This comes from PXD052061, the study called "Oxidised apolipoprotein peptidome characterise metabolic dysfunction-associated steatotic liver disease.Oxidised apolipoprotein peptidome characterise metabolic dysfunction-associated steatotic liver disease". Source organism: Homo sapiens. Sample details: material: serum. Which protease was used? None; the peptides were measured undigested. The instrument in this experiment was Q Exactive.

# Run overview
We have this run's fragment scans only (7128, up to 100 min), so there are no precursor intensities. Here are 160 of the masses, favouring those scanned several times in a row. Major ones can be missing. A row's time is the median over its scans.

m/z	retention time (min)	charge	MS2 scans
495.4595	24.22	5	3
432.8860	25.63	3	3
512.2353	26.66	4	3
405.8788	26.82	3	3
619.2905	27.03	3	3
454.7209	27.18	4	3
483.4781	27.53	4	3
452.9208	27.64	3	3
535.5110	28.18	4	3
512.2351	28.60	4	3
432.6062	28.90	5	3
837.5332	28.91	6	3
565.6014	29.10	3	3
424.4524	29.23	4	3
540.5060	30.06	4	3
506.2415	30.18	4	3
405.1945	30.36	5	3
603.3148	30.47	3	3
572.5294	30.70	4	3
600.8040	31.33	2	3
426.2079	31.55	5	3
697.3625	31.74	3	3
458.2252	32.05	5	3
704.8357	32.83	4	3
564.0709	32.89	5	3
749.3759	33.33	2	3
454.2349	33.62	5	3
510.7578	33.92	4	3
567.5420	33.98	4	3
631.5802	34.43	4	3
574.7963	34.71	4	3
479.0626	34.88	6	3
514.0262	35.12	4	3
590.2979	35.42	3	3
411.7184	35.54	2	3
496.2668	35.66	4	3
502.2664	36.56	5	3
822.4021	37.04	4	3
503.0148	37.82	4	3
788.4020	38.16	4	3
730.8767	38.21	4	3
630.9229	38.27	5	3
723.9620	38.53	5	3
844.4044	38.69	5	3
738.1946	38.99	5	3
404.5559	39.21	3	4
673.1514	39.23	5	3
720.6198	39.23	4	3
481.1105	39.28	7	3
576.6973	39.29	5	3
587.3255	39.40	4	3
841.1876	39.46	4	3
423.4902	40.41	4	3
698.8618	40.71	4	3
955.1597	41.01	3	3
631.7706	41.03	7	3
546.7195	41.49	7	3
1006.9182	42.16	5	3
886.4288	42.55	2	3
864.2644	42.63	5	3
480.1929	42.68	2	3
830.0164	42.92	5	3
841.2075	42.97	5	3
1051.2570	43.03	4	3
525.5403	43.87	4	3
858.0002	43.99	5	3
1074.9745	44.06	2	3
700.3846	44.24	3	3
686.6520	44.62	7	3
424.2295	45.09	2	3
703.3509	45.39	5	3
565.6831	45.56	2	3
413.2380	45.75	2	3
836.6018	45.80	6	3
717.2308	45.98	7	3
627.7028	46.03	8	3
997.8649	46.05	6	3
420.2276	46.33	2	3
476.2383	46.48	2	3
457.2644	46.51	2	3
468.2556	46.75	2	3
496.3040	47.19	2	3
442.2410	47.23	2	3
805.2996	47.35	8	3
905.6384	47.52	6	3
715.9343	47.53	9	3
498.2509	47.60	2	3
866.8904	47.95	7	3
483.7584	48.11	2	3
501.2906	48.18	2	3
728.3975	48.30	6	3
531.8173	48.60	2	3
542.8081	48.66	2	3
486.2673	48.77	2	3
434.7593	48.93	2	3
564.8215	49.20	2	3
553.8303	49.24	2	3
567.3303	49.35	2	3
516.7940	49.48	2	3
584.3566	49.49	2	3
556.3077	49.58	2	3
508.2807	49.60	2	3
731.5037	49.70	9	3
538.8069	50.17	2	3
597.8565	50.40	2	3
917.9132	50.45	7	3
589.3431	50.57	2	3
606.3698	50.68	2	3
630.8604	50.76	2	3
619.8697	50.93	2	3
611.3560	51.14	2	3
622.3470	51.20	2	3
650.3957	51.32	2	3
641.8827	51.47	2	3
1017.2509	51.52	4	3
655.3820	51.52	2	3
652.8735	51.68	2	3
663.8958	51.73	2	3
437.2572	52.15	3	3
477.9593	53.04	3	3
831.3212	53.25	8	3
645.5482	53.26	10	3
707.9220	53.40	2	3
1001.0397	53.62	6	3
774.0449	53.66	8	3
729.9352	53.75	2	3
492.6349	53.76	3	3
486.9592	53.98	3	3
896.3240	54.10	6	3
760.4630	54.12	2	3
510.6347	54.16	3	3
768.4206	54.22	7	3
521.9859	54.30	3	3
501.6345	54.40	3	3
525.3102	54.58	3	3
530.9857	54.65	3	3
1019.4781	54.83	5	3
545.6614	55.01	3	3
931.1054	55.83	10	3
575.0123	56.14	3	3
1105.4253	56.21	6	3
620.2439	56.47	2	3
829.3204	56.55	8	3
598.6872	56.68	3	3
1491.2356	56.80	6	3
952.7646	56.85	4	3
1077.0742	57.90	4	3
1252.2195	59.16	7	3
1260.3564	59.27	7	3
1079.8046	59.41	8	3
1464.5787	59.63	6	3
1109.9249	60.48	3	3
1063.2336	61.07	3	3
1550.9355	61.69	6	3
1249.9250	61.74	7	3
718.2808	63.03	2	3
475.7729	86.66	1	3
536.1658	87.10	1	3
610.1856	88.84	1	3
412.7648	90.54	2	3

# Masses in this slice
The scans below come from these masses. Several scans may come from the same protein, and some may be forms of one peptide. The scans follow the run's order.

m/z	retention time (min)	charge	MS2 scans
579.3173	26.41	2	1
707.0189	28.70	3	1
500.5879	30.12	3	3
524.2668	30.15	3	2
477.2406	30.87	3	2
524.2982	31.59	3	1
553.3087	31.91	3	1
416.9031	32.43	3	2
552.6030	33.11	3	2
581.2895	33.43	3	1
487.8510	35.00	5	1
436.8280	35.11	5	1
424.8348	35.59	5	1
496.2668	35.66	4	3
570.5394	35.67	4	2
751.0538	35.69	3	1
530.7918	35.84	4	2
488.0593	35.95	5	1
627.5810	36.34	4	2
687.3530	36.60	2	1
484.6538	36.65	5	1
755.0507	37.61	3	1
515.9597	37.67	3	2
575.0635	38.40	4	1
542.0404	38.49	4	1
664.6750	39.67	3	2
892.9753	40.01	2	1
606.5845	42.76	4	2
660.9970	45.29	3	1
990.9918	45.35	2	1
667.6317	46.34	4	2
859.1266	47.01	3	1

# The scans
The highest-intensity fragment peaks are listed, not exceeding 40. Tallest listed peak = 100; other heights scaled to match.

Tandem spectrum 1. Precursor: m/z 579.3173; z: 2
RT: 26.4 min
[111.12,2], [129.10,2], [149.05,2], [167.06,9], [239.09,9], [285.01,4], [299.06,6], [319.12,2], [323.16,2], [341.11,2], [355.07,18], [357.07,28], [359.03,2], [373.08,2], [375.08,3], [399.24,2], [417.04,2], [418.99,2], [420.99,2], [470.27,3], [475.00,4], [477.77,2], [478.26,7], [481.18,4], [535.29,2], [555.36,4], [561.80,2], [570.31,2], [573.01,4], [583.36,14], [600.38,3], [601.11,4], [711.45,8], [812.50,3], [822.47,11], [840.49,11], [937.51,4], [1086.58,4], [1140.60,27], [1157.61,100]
Fragment annotation:
b3: 399.24
b4: 470.27
b5: 583.36
b6: 711.45
b7: 840.49
b8++: 477.77
b7-H2O: 822.47
b8-NH3: 937.51
a5: 555.36
a7: 812.50
prec-H2O++: 570.31
Shortlist:
1) RLEALKENGGA 0.95

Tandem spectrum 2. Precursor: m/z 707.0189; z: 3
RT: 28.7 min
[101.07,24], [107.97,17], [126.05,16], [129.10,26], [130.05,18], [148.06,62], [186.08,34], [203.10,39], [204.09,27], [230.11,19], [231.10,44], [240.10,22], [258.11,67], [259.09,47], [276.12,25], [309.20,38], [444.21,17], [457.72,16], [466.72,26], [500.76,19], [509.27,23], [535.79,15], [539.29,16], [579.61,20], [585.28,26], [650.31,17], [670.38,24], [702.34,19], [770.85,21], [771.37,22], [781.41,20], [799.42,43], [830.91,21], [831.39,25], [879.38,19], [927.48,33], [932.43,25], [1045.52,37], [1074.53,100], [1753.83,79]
Fragment annotation:
y1: 148.06
y2: 276.12
y9: 1074.53
b2: 231.10
b7: 831.39
b8: 932.43
b8++: 466.72
b9: 1045.52
y1-H2O: 130.05
y2-H2O: 258.11
y2-NH3: 259.09
b8-H2O++: 457.72
a2: 203.10
TQ internal: 230.11
PTKETI internal: 670.38
immonium Q: 101.07
Shortlist:
1) TETQEKNTLPTKETIEQE 0.90

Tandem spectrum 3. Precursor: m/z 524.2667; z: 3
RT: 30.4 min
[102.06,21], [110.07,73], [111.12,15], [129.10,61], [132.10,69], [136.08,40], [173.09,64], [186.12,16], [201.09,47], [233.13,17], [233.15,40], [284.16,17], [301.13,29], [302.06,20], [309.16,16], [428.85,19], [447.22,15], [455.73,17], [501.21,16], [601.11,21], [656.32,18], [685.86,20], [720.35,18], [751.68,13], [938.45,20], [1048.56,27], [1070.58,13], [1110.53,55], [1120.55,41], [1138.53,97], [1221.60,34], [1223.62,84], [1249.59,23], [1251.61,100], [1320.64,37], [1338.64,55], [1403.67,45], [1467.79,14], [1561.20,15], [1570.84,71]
Fragment annotation:
y1: 132.10
y2: 233.15
y10: 1070.58
y12++: 685.86
b2: 201.09
b4: 501.21
b10: 1138.53
b11: 1251.61
b12: 1338.64
b13++: 720.35
b12-H2O: 1320.64
a2: 173.09
a10: 1110.53
a11: 1223.62
YH internal: 301.13
immonium E: 102.06
immonium H: 110.07
immonium Y: 136.08
Shortlist:
1) AEYHAKATEHLSTL 0.90

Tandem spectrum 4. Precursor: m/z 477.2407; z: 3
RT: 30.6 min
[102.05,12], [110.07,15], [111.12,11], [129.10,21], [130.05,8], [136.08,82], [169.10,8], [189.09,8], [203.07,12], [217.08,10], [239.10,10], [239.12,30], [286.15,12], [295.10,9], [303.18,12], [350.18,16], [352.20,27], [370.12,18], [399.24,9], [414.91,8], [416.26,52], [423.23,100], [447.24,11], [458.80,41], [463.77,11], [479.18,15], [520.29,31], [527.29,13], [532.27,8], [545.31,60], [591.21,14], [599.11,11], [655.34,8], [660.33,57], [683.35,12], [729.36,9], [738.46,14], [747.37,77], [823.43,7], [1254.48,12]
Fragment annotation:
y2: 303.18
y3: 416.26
y4: 545.31
y5: 660.33
y6: 747.37
b2: 239.12
b3: 352.20
b4: 423.23
b5: 520.29
b6: 683.35
y1-NH3: 130.05
y2-NH3: 286.15
y4-H2O: 527.29
y6-H2O: 729.36
AP internal: 169.10
SD internal: 203.07
immonium E: 102.05
immonium H: 110.07
immonium Y: 136.08
Shortlist:
1) THLAPYSDELRQ 0.99

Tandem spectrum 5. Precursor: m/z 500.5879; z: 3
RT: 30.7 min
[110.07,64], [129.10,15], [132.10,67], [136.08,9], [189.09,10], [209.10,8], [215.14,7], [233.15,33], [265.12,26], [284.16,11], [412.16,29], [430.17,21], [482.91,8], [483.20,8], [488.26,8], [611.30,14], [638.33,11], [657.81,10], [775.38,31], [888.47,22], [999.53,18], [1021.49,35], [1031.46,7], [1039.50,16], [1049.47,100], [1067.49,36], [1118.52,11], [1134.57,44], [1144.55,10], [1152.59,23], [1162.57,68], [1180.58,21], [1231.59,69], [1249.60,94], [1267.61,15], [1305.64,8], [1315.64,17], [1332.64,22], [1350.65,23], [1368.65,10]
Compared with scan 3, this peptide measures about 71.04 Da lighter. Shared peaks include that scan's y1 and y2. Shifted by that mass: scan 3's b4 to 430.17 (b3 here), b10 to 1067.49 (b9 here), b11 to 1180.58 (b10 here), b12 to 1267.61 (b11 here).
Fragment annotation:
y1: 132.10
y2: 233.15
b3: 430.17
b9: 1067.49
b10: 1180.58
b11: 1267.61
b12: 1368.65
y2-H2O: 215.14
b3-H2O: 412.16
b4-H2O: 483.20
b5-H2O: 611.30
b10-H2O: 1162.57
b11-H2O: 1249.60
b12-H2O: 1350.65
a2: 265.12
a9: 1039.50
a10: 1152.59
ST internal: 189.09
HA internal: 209.10
immonium H: 110.07
immonium Y: 136.08
Shortlist:
1) EYHAKATEHLSTL 0.99

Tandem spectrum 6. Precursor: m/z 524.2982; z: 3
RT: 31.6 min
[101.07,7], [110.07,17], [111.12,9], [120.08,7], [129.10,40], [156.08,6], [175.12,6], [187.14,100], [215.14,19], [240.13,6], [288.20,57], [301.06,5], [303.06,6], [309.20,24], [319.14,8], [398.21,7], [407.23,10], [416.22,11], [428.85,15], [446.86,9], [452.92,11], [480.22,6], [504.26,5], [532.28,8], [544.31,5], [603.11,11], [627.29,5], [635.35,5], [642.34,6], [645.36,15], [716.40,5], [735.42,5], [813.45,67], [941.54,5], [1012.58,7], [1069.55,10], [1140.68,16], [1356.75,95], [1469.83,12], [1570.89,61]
Fragment annotation:
y1: 175.12
y2: 288.20
y4: 532.28
y5: 645.36
y6: 716.40
y7: 813.45
y7++: 407.23
y8: 941.54
y9: 1012.58
y10: 1140.68
y12: 1356.75
y12+++: 452.92
y13: 1469.83
y13++: 735.42
b2: 215.14
b12++: 642.34
a2: 187.14
prec: 1570.89
SEKA internal: 416.22
Shortlist:
1) TLSEKAKPALEDLR 0.99

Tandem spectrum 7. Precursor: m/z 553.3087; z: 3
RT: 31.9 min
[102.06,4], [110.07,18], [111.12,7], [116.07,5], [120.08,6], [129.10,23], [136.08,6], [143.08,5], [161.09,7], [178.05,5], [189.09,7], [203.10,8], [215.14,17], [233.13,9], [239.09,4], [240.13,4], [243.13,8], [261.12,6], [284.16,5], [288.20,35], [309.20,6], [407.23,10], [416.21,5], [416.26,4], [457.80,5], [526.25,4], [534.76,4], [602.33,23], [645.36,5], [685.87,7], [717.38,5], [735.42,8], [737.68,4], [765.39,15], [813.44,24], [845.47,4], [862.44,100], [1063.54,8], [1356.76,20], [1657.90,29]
Relative to scan 6, the neutral mass is about 87.03 Da heavier. Recurring here: that scan's y2, y5, y7, y7++, y12 and y13++. Shifted by that mass, divided by the ion's charge: that scan's b12++ to 685.87 (b13++ here).
Fragment annotation:
y2: 288.20
y5: 645.36
y7: 813.44
y7++: 407.23
y12: 1356.76
y13++: 735.42
b2: 189.09
b7: 717.38
b8: 845.47
b13++: 685.87
b3-H2O: 284.16
a2: 161.09
prec: 1657.90
SEKA internal: 416.21
PALED internal: 526.25
immonium E: 102.06
Shortlist:
1) STLSEKAKPALEDLR 0.90

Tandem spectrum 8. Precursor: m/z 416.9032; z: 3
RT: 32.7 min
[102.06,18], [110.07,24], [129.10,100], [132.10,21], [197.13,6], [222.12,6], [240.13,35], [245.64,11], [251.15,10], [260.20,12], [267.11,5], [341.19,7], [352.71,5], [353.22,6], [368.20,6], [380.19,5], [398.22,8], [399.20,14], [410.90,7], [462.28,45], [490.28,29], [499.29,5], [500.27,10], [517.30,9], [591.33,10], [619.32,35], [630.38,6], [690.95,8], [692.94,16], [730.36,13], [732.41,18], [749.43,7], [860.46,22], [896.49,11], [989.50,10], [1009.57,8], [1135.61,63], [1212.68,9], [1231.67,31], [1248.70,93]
Fragment annotation:
y1: 132.10
y2: 260.20
y4: 517.30
y5: 630.38
y7: 896.49
y8: 1009.57
b2: 240.13
b3: 353.22
b4: 490.28
b4++: 245.64
b5: 619.32
b6: 732.41
b7: 860.46
b8: 989.50
y4-H2O: 499.29
y4-NH3: 500.27
b2-H2O: 222.12
a4: 462.28
a5: 591.33
prec-H2O+++: 410.90
prec: 1248.70
LHE internal: 380.19
immonium E: 102.06
immonium H: 110.07
Shortlist:
1) [-17.0265]-QKLHELQEKL 0.99

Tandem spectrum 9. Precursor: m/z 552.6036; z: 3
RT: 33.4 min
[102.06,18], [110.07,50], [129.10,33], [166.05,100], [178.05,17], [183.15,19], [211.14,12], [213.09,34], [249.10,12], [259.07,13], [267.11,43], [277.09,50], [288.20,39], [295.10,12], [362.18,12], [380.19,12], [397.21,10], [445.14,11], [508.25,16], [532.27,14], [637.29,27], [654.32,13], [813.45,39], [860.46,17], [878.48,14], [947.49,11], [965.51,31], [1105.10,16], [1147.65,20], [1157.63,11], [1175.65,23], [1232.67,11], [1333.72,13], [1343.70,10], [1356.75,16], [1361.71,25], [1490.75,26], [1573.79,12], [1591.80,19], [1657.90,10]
Fragment annotation:
y1: 166.05
y2: 295.10
b2: 267.11
b3: 380.19
b4: 508.25
b5: 637.29
b7: 878.48
b8: 965.51
b10: 1175.65
b11: 1232.67
b12: 1361.71
b13: 1490.75
y2-H2O: 277.09
b2-H2O: 249.10
b3-H2O: 362.18
b7-H2O: 860.46
b10-H2O: 1157.63
b12-H2O: 1343.70
a10: 1147.65
a12: 1333.72
PL-CO internal: 183.15
PL internal: 211.14
PLGE internal: 397.21
immonium E: 102.06
immonium H: 110.07
Shortlist:
1) HELQEKLSPLGEEM[+15.9949] 0.99

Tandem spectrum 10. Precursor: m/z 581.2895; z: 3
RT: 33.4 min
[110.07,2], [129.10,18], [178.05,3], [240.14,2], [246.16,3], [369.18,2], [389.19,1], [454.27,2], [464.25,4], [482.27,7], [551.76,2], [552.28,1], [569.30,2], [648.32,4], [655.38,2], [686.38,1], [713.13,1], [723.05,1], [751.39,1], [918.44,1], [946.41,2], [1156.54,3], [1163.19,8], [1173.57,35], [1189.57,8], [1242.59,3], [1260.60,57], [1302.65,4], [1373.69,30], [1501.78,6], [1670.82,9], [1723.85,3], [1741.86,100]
Fragment annotation:
y2: 246.16
y5: 648.32
y6++: 389.19
y10: 1173.57
y11: 1260.60
y12: 1373.69
y13: 1501.78
y13++: 751.39
b3: 369.18
b4: 482.27
b5: 569.30
y8-NH3: 946.41
y10-NH3: 1156.54
y11-H2O: 1242.59
b4-H2O: 464.25
a4: 454.27
prec: 1741.86
Shortlist:
1) [-17.0265]-QEKLSPLGEEMRDRA 0.99

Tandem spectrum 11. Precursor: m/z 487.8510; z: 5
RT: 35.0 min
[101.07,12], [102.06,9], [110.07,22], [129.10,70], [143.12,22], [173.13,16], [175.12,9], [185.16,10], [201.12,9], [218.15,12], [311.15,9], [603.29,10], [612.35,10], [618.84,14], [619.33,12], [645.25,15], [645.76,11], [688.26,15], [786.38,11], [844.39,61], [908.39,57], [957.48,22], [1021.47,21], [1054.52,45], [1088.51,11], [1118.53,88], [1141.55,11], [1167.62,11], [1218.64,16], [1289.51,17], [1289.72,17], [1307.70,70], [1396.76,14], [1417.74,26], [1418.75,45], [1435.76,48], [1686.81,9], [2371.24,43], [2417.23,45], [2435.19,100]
Fragment annotation:
y1: 175.12
y7: 908.39
y8: 1021.47
y9: 1118.53
y10++: 603.29
b5: 619.33
y7-CH4SO: 844.39
y8-CH4SO: 957.48
y9-CH4SO: 1054.52
y14-NH3: 1686.81
b12-H2O: 1396.76
immonium Q: 101.07
immonium E: 102.06
immonium H: 110.07
Shortlist:
1) [-17.0265]-QKLHELQEKLSPLGEEM[+15.9949]RDR 0.90

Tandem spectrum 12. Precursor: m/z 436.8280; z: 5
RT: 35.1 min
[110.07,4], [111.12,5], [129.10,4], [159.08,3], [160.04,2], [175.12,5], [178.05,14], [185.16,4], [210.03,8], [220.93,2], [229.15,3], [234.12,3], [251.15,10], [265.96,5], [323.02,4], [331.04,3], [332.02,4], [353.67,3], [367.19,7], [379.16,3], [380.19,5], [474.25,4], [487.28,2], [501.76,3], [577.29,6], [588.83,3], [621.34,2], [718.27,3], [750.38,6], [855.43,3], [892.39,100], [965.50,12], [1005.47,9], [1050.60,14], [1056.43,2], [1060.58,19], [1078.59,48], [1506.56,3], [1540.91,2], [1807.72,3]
Fragment annotation:
y1: 175.12
y4: 577.29
y5++: 353.67
y7: 892.39
y8: 1005.47
y16++: 965.50
b2: 251.15
b3: 380.19
b5: 621.34
b6: 750.38
b9: 1078.59
b8-H2O++: 487.28
b9-H2O: 1060.58
a9: 1050.60
immonium H: 110.07
Shortlist:
1) LHELQEKLSPLGEEMRDR 0.99

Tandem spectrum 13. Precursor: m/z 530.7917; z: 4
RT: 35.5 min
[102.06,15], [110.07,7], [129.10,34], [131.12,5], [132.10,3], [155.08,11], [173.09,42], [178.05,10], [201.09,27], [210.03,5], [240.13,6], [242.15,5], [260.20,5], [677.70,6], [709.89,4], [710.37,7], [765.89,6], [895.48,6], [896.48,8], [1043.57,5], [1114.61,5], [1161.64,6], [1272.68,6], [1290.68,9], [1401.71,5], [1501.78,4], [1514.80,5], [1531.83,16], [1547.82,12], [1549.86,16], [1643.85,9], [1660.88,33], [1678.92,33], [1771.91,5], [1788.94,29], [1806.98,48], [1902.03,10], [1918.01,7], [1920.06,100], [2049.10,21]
Compared with scan 8, this peptide measures about 871.45 Da heavier. The peaks in common include that scan's y1, y2 and y7.
Fragment annotation:
y1: 132.10
y2: 260.20
y7: 896.48
y14: 1678.92
y15: 1806.98
y16: 1920.06
y17: 2049.10
b2: 201.09
y15-NH3++: 895.48
a2: 173.09
LQ internal: 242.15
immonium E: 102.06
immonium H: 110.07
Shortlist:
1) AELQEGARQKLHELQEKL 0.90

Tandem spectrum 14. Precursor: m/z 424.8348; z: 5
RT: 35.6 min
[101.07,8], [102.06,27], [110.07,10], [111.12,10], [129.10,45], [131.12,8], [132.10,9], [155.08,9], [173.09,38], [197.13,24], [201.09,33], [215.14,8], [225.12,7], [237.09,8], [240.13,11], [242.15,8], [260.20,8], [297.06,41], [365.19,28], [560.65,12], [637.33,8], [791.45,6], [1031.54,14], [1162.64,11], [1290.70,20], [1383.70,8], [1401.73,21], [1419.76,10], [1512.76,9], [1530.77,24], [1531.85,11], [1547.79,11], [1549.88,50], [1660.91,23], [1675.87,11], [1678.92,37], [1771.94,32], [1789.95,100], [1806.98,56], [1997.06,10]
The same neutral mass as scan 13, at another charge and at about the same time. Shared peaks include that scan's b2, y1, y2, y14 and y15.
Fragment annotation:
y1: 132.10
y2: 260.20
y13: 1549.88
y14: 1678.92
y15: 1806.98
b2: 201.09
y14-H2O: 1660.91
y15-NH3: 1789.95
a2: 173.09
LQ internal: 242.15
immonium Q: 101.07
immonium E: 102.06
immonium H: 110.07
Shortlist:
1) AELQEGARQKLHELQEKL 0.90

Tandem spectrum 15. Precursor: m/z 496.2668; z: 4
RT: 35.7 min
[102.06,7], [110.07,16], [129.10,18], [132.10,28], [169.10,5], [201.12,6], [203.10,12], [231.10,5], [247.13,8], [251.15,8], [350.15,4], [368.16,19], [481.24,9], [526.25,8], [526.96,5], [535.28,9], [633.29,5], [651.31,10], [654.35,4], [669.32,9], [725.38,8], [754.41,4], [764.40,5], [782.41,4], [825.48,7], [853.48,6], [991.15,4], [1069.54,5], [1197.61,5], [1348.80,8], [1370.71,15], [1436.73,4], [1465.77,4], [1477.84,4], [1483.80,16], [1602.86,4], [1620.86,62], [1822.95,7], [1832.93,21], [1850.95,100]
Fragment annotation:
y1: 132.10
y2: 247.13
b2: 231.10
b3: 368.16
b4: 481.24
b6: 669.32
b7: 782.41
b11: 1197.61
b17: 1850.95
y14-H2O: 1483.80
b3-H2O: 350.15
b6-H2O: 651.31
b7-H2O: 764.40
b12-H2O++: 654.35
b17-H2O: 1832.93
a2: 203.10
a7: 754.41
a17: 1822.95
PA internal: 169.10
LS internal: 201.12
HL internal: 251.15
PALED internal: 526.25
immonium E: 102.06
immonium H: 110.07
Shortlist:
1) TEHLSTLSEKAKPALEDL 0.90

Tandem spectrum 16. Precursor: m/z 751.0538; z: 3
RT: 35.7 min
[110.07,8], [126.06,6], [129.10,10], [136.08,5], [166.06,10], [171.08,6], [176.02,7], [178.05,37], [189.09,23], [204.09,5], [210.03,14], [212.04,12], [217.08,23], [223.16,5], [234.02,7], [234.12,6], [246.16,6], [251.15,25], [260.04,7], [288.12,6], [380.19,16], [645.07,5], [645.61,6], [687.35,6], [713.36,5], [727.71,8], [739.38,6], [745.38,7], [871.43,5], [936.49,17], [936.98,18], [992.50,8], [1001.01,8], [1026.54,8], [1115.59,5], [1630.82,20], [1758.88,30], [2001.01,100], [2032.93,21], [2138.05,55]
Compared with scan 12, this peptide measures about 71.04 Da heavier. The peaks in common include that scan's b2 and b3. Moved by the same mass, divided by the ion's charge: that scan's y1 to 246.16 (y2 here), y16++ to 1001.01 (y17++ here).
Fragment annotation:
y2: 246.16
y12++: 687.35
y14: 1630.82
y15: 1758.88
y16++: 936.49
y17: 2001.01
y17++: 1001.01
y18: 2138.05
b2: 251.15
b3: 380.19
y15-NH3++: 871.43
y17-NH3++: 992.50
b16-H2O++: 936.98
a2: 223.16
prec-NH3+++: 745.38
immonium H: 110.07
Shortlist:
1) LHELQEKLSPLGEEMRDRA 0.90

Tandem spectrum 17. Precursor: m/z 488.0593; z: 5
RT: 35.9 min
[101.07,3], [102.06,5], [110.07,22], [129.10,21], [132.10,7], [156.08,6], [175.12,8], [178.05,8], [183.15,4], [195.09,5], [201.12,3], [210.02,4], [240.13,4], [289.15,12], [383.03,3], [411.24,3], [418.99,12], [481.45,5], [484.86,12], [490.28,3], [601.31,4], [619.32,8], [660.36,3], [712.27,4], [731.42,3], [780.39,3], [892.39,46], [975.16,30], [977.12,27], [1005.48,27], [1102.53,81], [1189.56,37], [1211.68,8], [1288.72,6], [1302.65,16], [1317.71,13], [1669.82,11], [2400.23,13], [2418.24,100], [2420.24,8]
Against scan 12, this peptide measures about 256.16 Da heavier. Shared peaks include that scan's y1, y7 and y8.
Fragment annotation:
y1: 175.12
y4++: 289.15
y7: 892.39
y8: 1005.48
y9: 1102.53
y10: 1189.56
y11: 1302.65
y13++: 780.39
y14-H2O: 1669.82
b2-NH3: 240.13
b4-NH3: 490.28
b5-NH3: 619.32
b6-H2O: 731.42
b11-NH3: 1317.71
a1: 101.07
LS internal: 201.12
immonium E: 102.06
immonium H: 110.07
Shortlist:
1) QKLHELQEKLSPLGEEMRDR 0.90

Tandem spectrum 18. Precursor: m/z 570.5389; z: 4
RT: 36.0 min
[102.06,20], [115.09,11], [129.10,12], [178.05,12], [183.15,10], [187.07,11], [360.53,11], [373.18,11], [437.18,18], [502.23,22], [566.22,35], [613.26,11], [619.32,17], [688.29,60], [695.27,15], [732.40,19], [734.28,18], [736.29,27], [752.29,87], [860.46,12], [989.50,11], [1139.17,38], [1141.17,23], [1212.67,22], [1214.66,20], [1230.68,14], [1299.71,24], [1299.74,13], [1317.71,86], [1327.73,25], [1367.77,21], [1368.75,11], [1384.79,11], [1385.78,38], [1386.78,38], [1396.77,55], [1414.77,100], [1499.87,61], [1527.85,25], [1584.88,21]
Relative to scan 8, this peptide measures about 1030.44 Da heavier. Shared peaks include that scan's b5, b6, b7 and b8.
Fragment annotation:
y3: 437.18
y4: 566.22
y5: 695.27
y6: 752.29
b5: 619.32
b6: 732.40
b7: 860.46
b8: 989.50
b10: 1230.68
b11: 1317.71
b12: 1414.77
b13: 1527.85
b14: 1584.88
y3-CH4SO: 373.18
y4-CH4SO: 502.23
y6-CH4SO: 688.29
y6-H2O: 734.28
b10-H2O: 1212.67
b11-H2O: 1299.71
b12-H2O: 1396.77
a12: 1386.78
a13: 1499.87
GE internal: 187.07
immonium E: 102.06
Shortlist:
1) [-17.0265]-QKLHELQEKLSPLGEEM[+15.9949]RD 0.99

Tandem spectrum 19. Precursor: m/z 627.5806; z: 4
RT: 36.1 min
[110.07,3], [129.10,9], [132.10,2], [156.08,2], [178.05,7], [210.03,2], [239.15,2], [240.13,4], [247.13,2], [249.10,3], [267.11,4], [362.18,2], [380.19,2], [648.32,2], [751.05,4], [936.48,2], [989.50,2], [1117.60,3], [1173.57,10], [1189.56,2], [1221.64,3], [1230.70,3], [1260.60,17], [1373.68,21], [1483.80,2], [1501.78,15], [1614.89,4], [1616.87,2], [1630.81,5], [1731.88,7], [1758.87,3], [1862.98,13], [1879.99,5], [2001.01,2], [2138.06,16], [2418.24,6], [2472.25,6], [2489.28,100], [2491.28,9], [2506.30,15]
Relative to scan 17, the neutral mass is about 71.03 Da heavier. Shifted by that mass: scan 17's y9 to 1173.57 (y10 here), y10 to 1260.60 (y11 here), y11 to 1373.68 (y12 here).
Fragment annotation:
y5: 648.32
y10: 1173.57
y11: 1260.60
y12: 1373.68
y13: 1501.78
y14: 1630.81
y15: 1758.87
y16++: 936.48
y17: 2001.01
y18: 2138.06
y19+++: 751.05
b20: 2418.24
b2-H2O: 239.15
b2-NH3: 240.13
b8-NH3: 989.50
b9-NH3: 1117.60
b10-NH3: 1230.70
LHE-H2O internal: 362.18
LHE internal: 380.19
immonium H: 110.07
Shortlist:
1) QKLHELQEKLSPLGEEMRDRA 0.99

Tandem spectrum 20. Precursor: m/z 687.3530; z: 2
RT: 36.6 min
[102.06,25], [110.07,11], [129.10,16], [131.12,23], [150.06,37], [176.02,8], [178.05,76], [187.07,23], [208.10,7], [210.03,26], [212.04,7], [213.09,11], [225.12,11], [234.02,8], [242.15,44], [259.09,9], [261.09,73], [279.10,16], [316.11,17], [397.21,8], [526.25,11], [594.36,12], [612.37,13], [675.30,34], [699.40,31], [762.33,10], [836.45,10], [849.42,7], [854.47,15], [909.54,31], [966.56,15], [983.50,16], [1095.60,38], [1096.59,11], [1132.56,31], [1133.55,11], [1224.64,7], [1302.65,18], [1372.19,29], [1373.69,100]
Fragment annotation:
y1: 150.06
y2: 279.10
y6: 675.30
y7: 762.33
y10: 1132.56
b2: 242.15
b5: 612.37
b6: 699.40
b8: 909.54
b9: 966.56
b10: 1095.60
b11: 1224.64
y2-H2O: 261.09
b2-NH3: 225.12
b5-H2O: 594.36
prec: 1373.69
GE internal: 187.07
EE internal: 259.09
GEE internal: 316.11
PLGE internal: 397.21
PLGEE internal: 526.25
immonium E: 102.06
Shortlist:
1) LQEKLSPLGEEM 0.99

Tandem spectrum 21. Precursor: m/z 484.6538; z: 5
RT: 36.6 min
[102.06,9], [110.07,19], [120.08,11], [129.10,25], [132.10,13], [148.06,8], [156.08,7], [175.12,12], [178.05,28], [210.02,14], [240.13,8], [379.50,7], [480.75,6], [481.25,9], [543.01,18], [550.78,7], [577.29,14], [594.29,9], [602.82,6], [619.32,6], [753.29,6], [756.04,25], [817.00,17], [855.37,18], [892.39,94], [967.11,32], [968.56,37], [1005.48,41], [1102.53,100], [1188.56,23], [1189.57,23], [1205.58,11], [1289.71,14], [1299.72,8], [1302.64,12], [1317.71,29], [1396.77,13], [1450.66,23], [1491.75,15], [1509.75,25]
Relative to scan 11, this peptide measures about 15.99 Da lighter. The peaks in common include that scan's b5 and y1. Moved by the same mass: scan 11's y7 to 892.39, y8 to 1005.48, y9 to 1102.53.
Fragment annotation:
y1: 175.12
y4: 577.29
y7: 892.39
y8: 1005.48
y9: 1102.53
y10: 1189.57
y11: 1302.64
b2: 240.13
b5: 619.32
b11: 1317.71
b12-H2O: 1396.77
prec-NH3^5: 481.25
immonium E: 102.06
immonium H: 110.07
Shortlist:
1) [-17.0265]-QKLHELQEKLSPLGEEMRDR 0.90

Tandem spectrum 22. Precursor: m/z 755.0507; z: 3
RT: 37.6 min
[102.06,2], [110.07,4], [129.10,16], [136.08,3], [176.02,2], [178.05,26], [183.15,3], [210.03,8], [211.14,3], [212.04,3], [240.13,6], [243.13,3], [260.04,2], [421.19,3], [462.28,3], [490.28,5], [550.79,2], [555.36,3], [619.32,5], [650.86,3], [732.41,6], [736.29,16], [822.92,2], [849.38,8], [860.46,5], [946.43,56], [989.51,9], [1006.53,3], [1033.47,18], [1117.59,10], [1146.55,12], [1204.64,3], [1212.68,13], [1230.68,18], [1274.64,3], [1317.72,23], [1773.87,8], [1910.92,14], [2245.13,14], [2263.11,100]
Compared with scan 18, this peptide measures about 16.00 Da lighter. Shared peaks include that scan's b5, b6, b7, b8, b10 and b11. Shifted by that mass: scan 18's y3 to 421.19, y6 to 736.29.
Fragment annotation:
y3: 421.19
y6: 736.29
y7: 849.38
y8: 946.43
y9: 1033.47
y10: 1146.55
y11: 1274.64
y14++: 822.92
y15: 1773.87
y16: 1910.92
b2: 240.13
b4: 490.28
b5: 619.32
b6: 732.41
b7: 860.46
b8: 989.51
b10: 1230.68
b11: 1317.72
b9-NH3++: 550.79
b10-H2O: 1212.68
a4: 462.28
PL-CO internal: 183.15
PL internal: 211.14
EL internal: 243.13
immonium E: 102.06
immonium H: 110.07
Shortlist:
1) [-17.0265]-QKLHELQEKLSPLGEEMRD 0.99

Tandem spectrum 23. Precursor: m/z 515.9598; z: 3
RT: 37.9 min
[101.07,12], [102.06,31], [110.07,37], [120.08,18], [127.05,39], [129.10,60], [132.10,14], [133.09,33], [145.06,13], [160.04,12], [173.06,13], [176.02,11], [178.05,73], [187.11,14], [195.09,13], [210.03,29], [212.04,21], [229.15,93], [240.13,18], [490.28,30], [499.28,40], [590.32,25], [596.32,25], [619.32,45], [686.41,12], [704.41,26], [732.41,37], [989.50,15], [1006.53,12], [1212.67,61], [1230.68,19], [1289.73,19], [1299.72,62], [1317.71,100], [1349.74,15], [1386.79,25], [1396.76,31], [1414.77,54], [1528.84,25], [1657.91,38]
Relative to scan 8, this peptide measures about 297.17 Da heavier. The peaks in common include that scan's b2, b4, b5, b8 and y1.
Fragment annotation:
y1: 132.10
y2: 229.15
y6: 686.41
b2: 240.13
b4: 490.28
b5: 619.32
b8: 989.50
b10: 1230.68
b11: 1317.71
b12: 1414.77
b10-H2O: 1212.67
b11-H2O: 1299.72
b12-H2O: 1396.76
a11: 1289.73
immonium Q: 101.07
immonium E: 102.06
immonium H: 110.07
Shortlist:
1) [-17.0265]-QKLHELQEKLSPL 0.99

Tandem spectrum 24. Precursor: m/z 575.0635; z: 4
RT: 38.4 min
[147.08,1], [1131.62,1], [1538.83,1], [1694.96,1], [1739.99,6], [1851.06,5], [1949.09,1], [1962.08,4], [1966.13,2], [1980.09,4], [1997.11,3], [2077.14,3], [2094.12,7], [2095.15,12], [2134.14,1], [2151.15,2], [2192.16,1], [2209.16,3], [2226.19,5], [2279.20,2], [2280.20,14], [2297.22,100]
Compared with scan 1, the neutral mass is about 1139.60 Da heavier. Moved by the same mass: scan 1's b3 to 1538.83 (b13 here), b6 to 1851.06 (b16 here), b7 to 1980.09 (b17 here).
Fragment annotation:
y2: 147.08
y18: 1966.13
y19: 2095.15
b13: 1538.83
b16: 1851.06
b17: 1980.09
b18: 2094.12
b19: 2151.15
y18-NH3: 1949.09
y20-H2O: 2192.16
b17-H2O: 1962.08
b19-NH3: 2134.14
prec: 2297.22
Shortlist:
1) SDELRQRLAARLEALKENGGA 0.90

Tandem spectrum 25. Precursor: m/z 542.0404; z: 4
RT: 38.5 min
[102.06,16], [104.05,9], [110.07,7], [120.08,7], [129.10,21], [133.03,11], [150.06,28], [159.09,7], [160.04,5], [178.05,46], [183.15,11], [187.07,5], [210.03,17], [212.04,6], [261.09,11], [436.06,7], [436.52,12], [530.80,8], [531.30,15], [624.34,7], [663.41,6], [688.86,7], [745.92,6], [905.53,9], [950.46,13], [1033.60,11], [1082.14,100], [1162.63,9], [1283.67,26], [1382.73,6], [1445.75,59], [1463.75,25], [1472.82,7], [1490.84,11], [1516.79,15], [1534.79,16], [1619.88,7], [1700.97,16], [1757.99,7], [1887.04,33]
Compared with scan 20, this peptide measures about 791.44 Da heavier. Recurring here: that scan's y1. Shifted by that mass: scan 20's b2 to 1033.60 (b8 here), b6 to 1490.84 (b12 here), b8 to 1700.97 (b14 here), b9 to 1757.99 (b15 here), b10 to 1887.04 (b16 here).
Fragment annotation:
y1: 150.06
b5: 663.41
b7: 905.53
b8: 1033.60
b9: 1162.63
b12: 1490.84
b12++: 745.92
b14: 1700.97
b15: 1757.99
b16: 1887.04
y2-H2O: 261.09
b12-H2O: 1472.82
immonium E: 102.06
immonium M: 104.05
immonium H: 110.07
Shortlist:
1) RQKLHELQEKLSPLGEEM 0.99

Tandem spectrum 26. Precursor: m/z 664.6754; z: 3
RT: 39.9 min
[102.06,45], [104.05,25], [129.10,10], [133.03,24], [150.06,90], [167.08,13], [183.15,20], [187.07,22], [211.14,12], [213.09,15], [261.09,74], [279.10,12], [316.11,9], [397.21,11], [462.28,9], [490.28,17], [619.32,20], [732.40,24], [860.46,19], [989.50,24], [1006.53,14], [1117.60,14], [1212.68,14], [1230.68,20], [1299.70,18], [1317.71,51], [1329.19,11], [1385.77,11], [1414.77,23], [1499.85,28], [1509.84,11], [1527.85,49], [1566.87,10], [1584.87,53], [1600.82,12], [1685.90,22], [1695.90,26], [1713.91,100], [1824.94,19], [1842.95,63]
Against scan 22, the neutral mass is about 271.13 Da lighter. Recurring here: scan 22's b4, b5, b6, b7, b8, b10 and b11. Shifted by that mass: that scan's y3 to 150.06 (y1 here).
Fragment annotation:
y1: 150.06
y2: 279.10
b4: 490.28
b5: 619.32
b6: 732.40
b7: 860.46
b8: 989.50
b9: 1117.60
b10: 1230.68
b11: 1317.71
b12: 1414.77
b13: 1527.85
b14: 1584.87
b15: 1713.91
b16: 1842.95
y2-H2O: 261.09
b10-H2O: 1212.68
b11-H2O: 1299.70
b13-H2O: 1509.84
b14-H2O: 1566.87
b15-H2O: 1695.90
b16-H2O: 1824.94
a4: 462.28
a13: 1499.85
PL-CO internal: 183.15
GE internal: 187.07
PL internal: 211.14
GEE internal: 316.11
PLGE internal: 397.21
immonium E: 102.06
immonium M: 104.05
Shortlist:
1) [-17.0265]-QKLHELQEKLSPLGEEM 0.99

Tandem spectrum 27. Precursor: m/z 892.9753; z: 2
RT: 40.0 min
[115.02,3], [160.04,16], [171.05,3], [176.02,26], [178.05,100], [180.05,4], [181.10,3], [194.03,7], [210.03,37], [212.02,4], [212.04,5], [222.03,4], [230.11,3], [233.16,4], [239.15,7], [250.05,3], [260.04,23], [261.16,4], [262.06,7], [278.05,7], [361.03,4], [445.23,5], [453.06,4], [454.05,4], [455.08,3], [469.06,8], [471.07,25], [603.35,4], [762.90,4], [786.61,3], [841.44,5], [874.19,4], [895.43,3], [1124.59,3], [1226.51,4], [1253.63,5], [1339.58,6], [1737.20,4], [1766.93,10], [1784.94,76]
Fragment annotation:
y5: 603.35
y9: 1124.59
y10: 1253.63
y13++: 762.90
b2: 261.16
y2-H2O: 230.11
a2: 233.16
prec: 1784.94
Shortlist:
1) FLSALEEYTKKLNTQ 0.90

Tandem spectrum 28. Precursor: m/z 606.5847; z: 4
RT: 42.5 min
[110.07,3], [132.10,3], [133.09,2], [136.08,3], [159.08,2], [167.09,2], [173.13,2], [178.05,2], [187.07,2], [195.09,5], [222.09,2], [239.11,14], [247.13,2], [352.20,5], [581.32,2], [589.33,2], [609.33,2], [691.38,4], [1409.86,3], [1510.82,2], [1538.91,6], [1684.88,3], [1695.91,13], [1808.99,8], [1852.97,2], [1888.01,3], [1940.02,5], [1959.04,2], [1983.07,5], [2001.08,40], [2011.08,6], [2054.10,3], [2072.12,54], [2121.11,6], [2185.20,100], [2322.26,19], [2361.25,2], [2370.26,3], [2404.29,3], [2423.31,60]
Against scan 4, the neutral mass is about 993.61 Da heavier. Shared peaks include scan 4's b2 and b3. Moved by the same mass: scan 4's y3 to 1409.86 (y12 here), y4 to 1538.91 (y13 here).
Fragment annotation:
y1: 132.10
y12: 1409.86
y13: 1538.91
y17: 2001.08
y18: 2072.12
y18+++: 691.38
y19: 2185.20
y20: 2322.26
y20++++: 581.32
b2: 239.11
b3: 352.20
y17-H2O: 1983.07
y18-H2O: 2054.10
prec: 2423.31
immonium H: 110.07
immonium Y: 136.08
Shortlist:
1) THLAPYSDELRQRLAARLEAL 0.90

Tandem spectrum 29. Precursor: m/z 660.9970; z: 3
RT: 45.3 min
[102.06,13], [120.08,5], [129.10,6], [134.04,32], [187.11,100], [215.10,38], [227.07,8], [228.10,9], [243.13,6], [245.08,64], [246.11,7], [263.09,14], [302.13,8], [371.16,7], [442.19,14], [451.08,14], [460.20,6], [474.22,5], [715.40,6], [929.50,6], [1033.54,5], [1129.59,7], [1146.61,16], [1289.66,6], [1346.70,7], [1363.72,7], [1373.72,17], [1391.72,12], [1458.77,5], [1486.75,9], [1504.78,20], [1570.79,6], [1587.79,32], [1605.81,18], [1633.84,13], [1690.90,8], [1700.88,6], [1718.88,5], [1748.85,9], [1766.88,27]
Fragment annotation:
y1: 134.04
y2: 263.09
y16: 1766.88
b2: 215.10
b3: 302.13
b5: 460.20
b9: 929.50
b15: 1605.81
b16: 1718.88
y2-H2O: 245.08
y16-H2O: 1748.85
b4-H2O: 371.16
b5-H2O: 442.19
b14-H2O: 1486.75
b15-H2O: 1587.79
b16-H2O: 1700.88
a2: 187.11
a16: 1690.90
SSA-H2O internal: 228.10
LE internal: 243.13
SSA internal: 246.11
immonium E: 102.06
immonium F: 120.08
Shortlist:
1) DVSSALDKLKEFGNTLED 0.90

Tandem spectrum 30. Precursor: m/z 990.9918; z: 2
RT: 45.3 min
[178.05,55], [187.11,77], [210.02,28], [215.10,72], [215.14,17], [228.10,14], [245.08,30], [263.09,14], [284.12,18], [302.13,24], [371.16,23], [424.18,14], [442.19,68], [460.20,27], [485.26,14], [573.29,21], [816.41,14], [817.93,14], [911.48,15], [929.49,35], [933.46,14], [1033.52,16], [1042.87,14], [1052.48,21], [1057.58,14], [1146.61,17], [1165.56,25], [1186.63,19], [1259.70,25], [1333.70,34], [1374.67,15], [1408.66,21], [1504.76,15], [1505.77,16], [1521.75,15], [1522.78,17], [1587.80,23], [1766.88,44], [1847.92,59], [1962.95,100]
The same neutral mass as scan 29, in a different charge state and at about the same time. Recurring here: scan 29's b2, b3, b5, b9, y2 and y16.
Fragment annotation:
y2: 263.09
y9: 1052.48
y10: 1165.56
y16: 1766.88
b2: 215.10
b3: 302.13
b5: 460.20
b6: 573.29
b8: 816.41
b9: 929.49
b10: 1057.58
b11: 1186.63
b12: 1333.70
b14: 1504.76
b17: 1847.92
y2-H2O: 245.08
b3-H2O: 284.12
b4-H2O: 371.16
b5-H2O: 442.19
b9-H2O: 911.48
b15-H2O: 1587.80
a2: 187.11
TL internal: 215.14
b14 13C: 1505.77
Shortlist:
1) DVSSALDKLKEFGNTLED 0.99

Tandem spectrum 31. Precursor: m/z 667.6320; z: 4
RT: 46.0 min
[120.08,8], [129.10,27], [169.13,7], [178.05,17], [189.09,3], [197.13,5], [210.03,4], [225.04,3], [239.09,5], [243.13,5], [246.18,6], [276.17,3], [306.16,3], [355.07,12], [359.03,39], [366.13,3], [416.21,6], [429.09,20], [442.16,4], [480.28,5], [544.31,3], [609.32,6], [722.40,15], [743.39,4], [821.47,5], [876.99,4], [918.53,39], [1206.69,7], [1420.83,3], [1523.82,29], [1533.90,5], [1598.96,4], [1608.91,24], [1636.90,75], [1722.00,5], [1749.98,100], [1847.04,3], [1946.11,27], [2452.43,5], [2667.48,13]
Fragment annotation:
y2: 246.18
y3++: 197.13
y4: 480.28
y5: 609.32
y6: 722.40
y7: 821.47
y8: 918.53
y14: 1598.96
b4: 416.21
b5: 544.31
b14: 1523.82
b15: 1636.90
b16: 1749.98
b17: 1847.04
b18: 1946.11
a2: 189.09
a15: 1608.91
LE internal: 243.13
FK internal: 276.17
immonium F: 120.08
Shortlist:
1) SEKAKPALEDLRQGLLPVLESFKV 0.99

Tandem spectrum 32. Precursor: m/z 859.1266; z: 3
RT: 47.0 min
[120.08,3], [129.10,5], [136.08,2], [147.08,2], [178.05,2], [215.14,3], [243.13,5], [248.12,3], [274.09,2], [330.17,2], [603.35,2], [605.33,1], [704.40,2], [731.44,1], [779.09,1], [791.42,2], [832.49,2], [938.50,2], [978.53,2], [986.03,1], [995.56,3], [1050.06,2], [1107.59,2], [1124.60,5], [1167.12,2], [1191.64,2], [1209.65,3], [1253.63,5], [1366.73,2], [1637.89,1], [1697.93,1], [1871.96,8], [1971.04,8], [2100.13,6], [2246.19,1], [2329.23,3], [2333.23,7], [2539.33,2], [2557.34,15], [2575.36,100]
Compared with scan 27, the neutral mass is about 790.42 Da heavier. The peaks in common include that scan's y5, y9 and y10.
Fragment annotation:
y1: 147.08
y2: 248.12
y5: 603.35
y6: 731.44
y7: 832.49
y8: 995.56
y9: 1124.60
y10: 1253.63
y11: 1366.73
y14: 1637.89
y16: 1871.96
y17: 1971.04
y17++: 986.03
y18++: 1050.06
y19: 2246.19
y20: 2333.23
y20++: 1167.12
b2: 243.13
b3: 330.17
b5: 605.33
b6: 704.40
b7: 791.42
b8: 938.50
b11: 1209.65
b19++: 1107.59
y8-NH3: 978.53
b11-H2O: 1191.64
a2: 215.14
prec: 2575.36
immonium F: 120.08
immonium Y: 136.08
Shortlist:
1) LESFKVSFLSALEEYTKKLNTQ 0.99

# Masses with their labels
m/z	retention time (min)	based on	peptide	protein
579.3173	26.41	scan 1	RLEALKENGGA	APOA1
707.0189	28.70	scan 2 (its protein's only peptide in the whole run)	TETQEKNTLPTKETIEQE	TMSB10 (rests on one peptide)
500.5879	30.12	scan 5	EYHAKATEHLSTL	APOA1
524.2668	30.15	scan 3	AEYHAKATEHLSTL	APOA1
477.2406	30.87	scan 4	THLAPYSDELRQ	APOA1
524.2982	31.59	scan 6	TLSEKAKPALEDLR	APOA1
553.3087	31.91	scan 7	STLSEKAKPALEDLR	APOA1
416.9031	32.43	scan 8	[-17.0265]-QKLHELQEKL	APOA1
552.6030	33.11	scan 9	HELQEKLSPLGEEM[+15.9949]	APOA1
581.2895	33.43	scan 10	[-17.0265]-QEKLSPLGEEMRDRA	APOA1
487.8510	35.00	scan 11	[-17.0265]-QKLHELQEKLSPLGEEM[+15.9949]RDR	APOA1
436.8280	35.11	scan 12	LHELQEKLSPLGEEMRDR	APOA1
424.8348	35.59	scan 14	AELQEGARQKLHELQEKL	APOA1
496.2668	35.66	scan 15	TEHLSTLSEKAKPALEDL	APOA1
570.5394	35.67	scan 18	[-17.0265]-QKLHELQEKLSPLGEEM[+15.9949]RD	APOA1
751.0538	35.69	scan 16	LHELQEKLSPLGEEMRDRA	APOA1
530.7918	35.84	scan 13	AELQEGARQKLHELQEKL	APOA1
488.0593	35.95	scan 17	QKLHELQEKLSPLGEEMRDR	APOA1
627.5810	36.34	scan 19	QKLHELQEKLSPLGEEMRDRA	APOA1
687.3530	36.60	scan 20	LQEKLSPLGEEM	APOA1
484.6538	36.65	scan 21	[-17.0265]-QKLHELQEKLSPLGEEMRDR	APOA1
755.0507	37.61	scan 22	[-17.0265]-QKLHELQEKLSPLGEEMRD	APOA1
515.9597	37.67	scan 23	[-17.0265]-QKLHELQEKLSPL	APOA1
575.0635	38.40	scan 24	SDELRQRLAARLEALKENGGA	APOA1
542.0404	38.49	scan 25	RQKLHELQEKLSPLGEEM	APOA1
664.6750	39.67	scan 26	[-17.0265]-QKLHELQEKLSPLGEEM	APOA1
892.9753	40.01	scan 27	FLSALEEYTKKLNTQ	APOA1
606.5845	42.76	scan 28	THLAPYSDELRQRLAARLEAL	APOA1
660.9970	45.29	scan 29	DVSSALDKLKEFGNTLED	APOC1
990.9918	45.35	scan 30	DVSSALDKLKEFGNTLED	APOC1
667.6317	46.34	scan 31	SEKAKPALEDLRQGLLPVLESFKV	APOA1
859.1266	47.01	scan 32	LESFKVSFLSALEEYTKKLNTQ	APOA1

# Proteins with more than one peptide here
- Scans 1, 3, 4, 5, 6, 7, 8, 9, 10, 11, 12, 13, 14, 15, 16, 17, 18, 19, 20, 21, 22, 23, 24, 25, 26, 27, 28, 31 and 32: 25 peptides of Apolipoprotein A-I (APOA1, P02647). These scans cover residues 148-176, 185-211 and 214-267 of its 267 residues.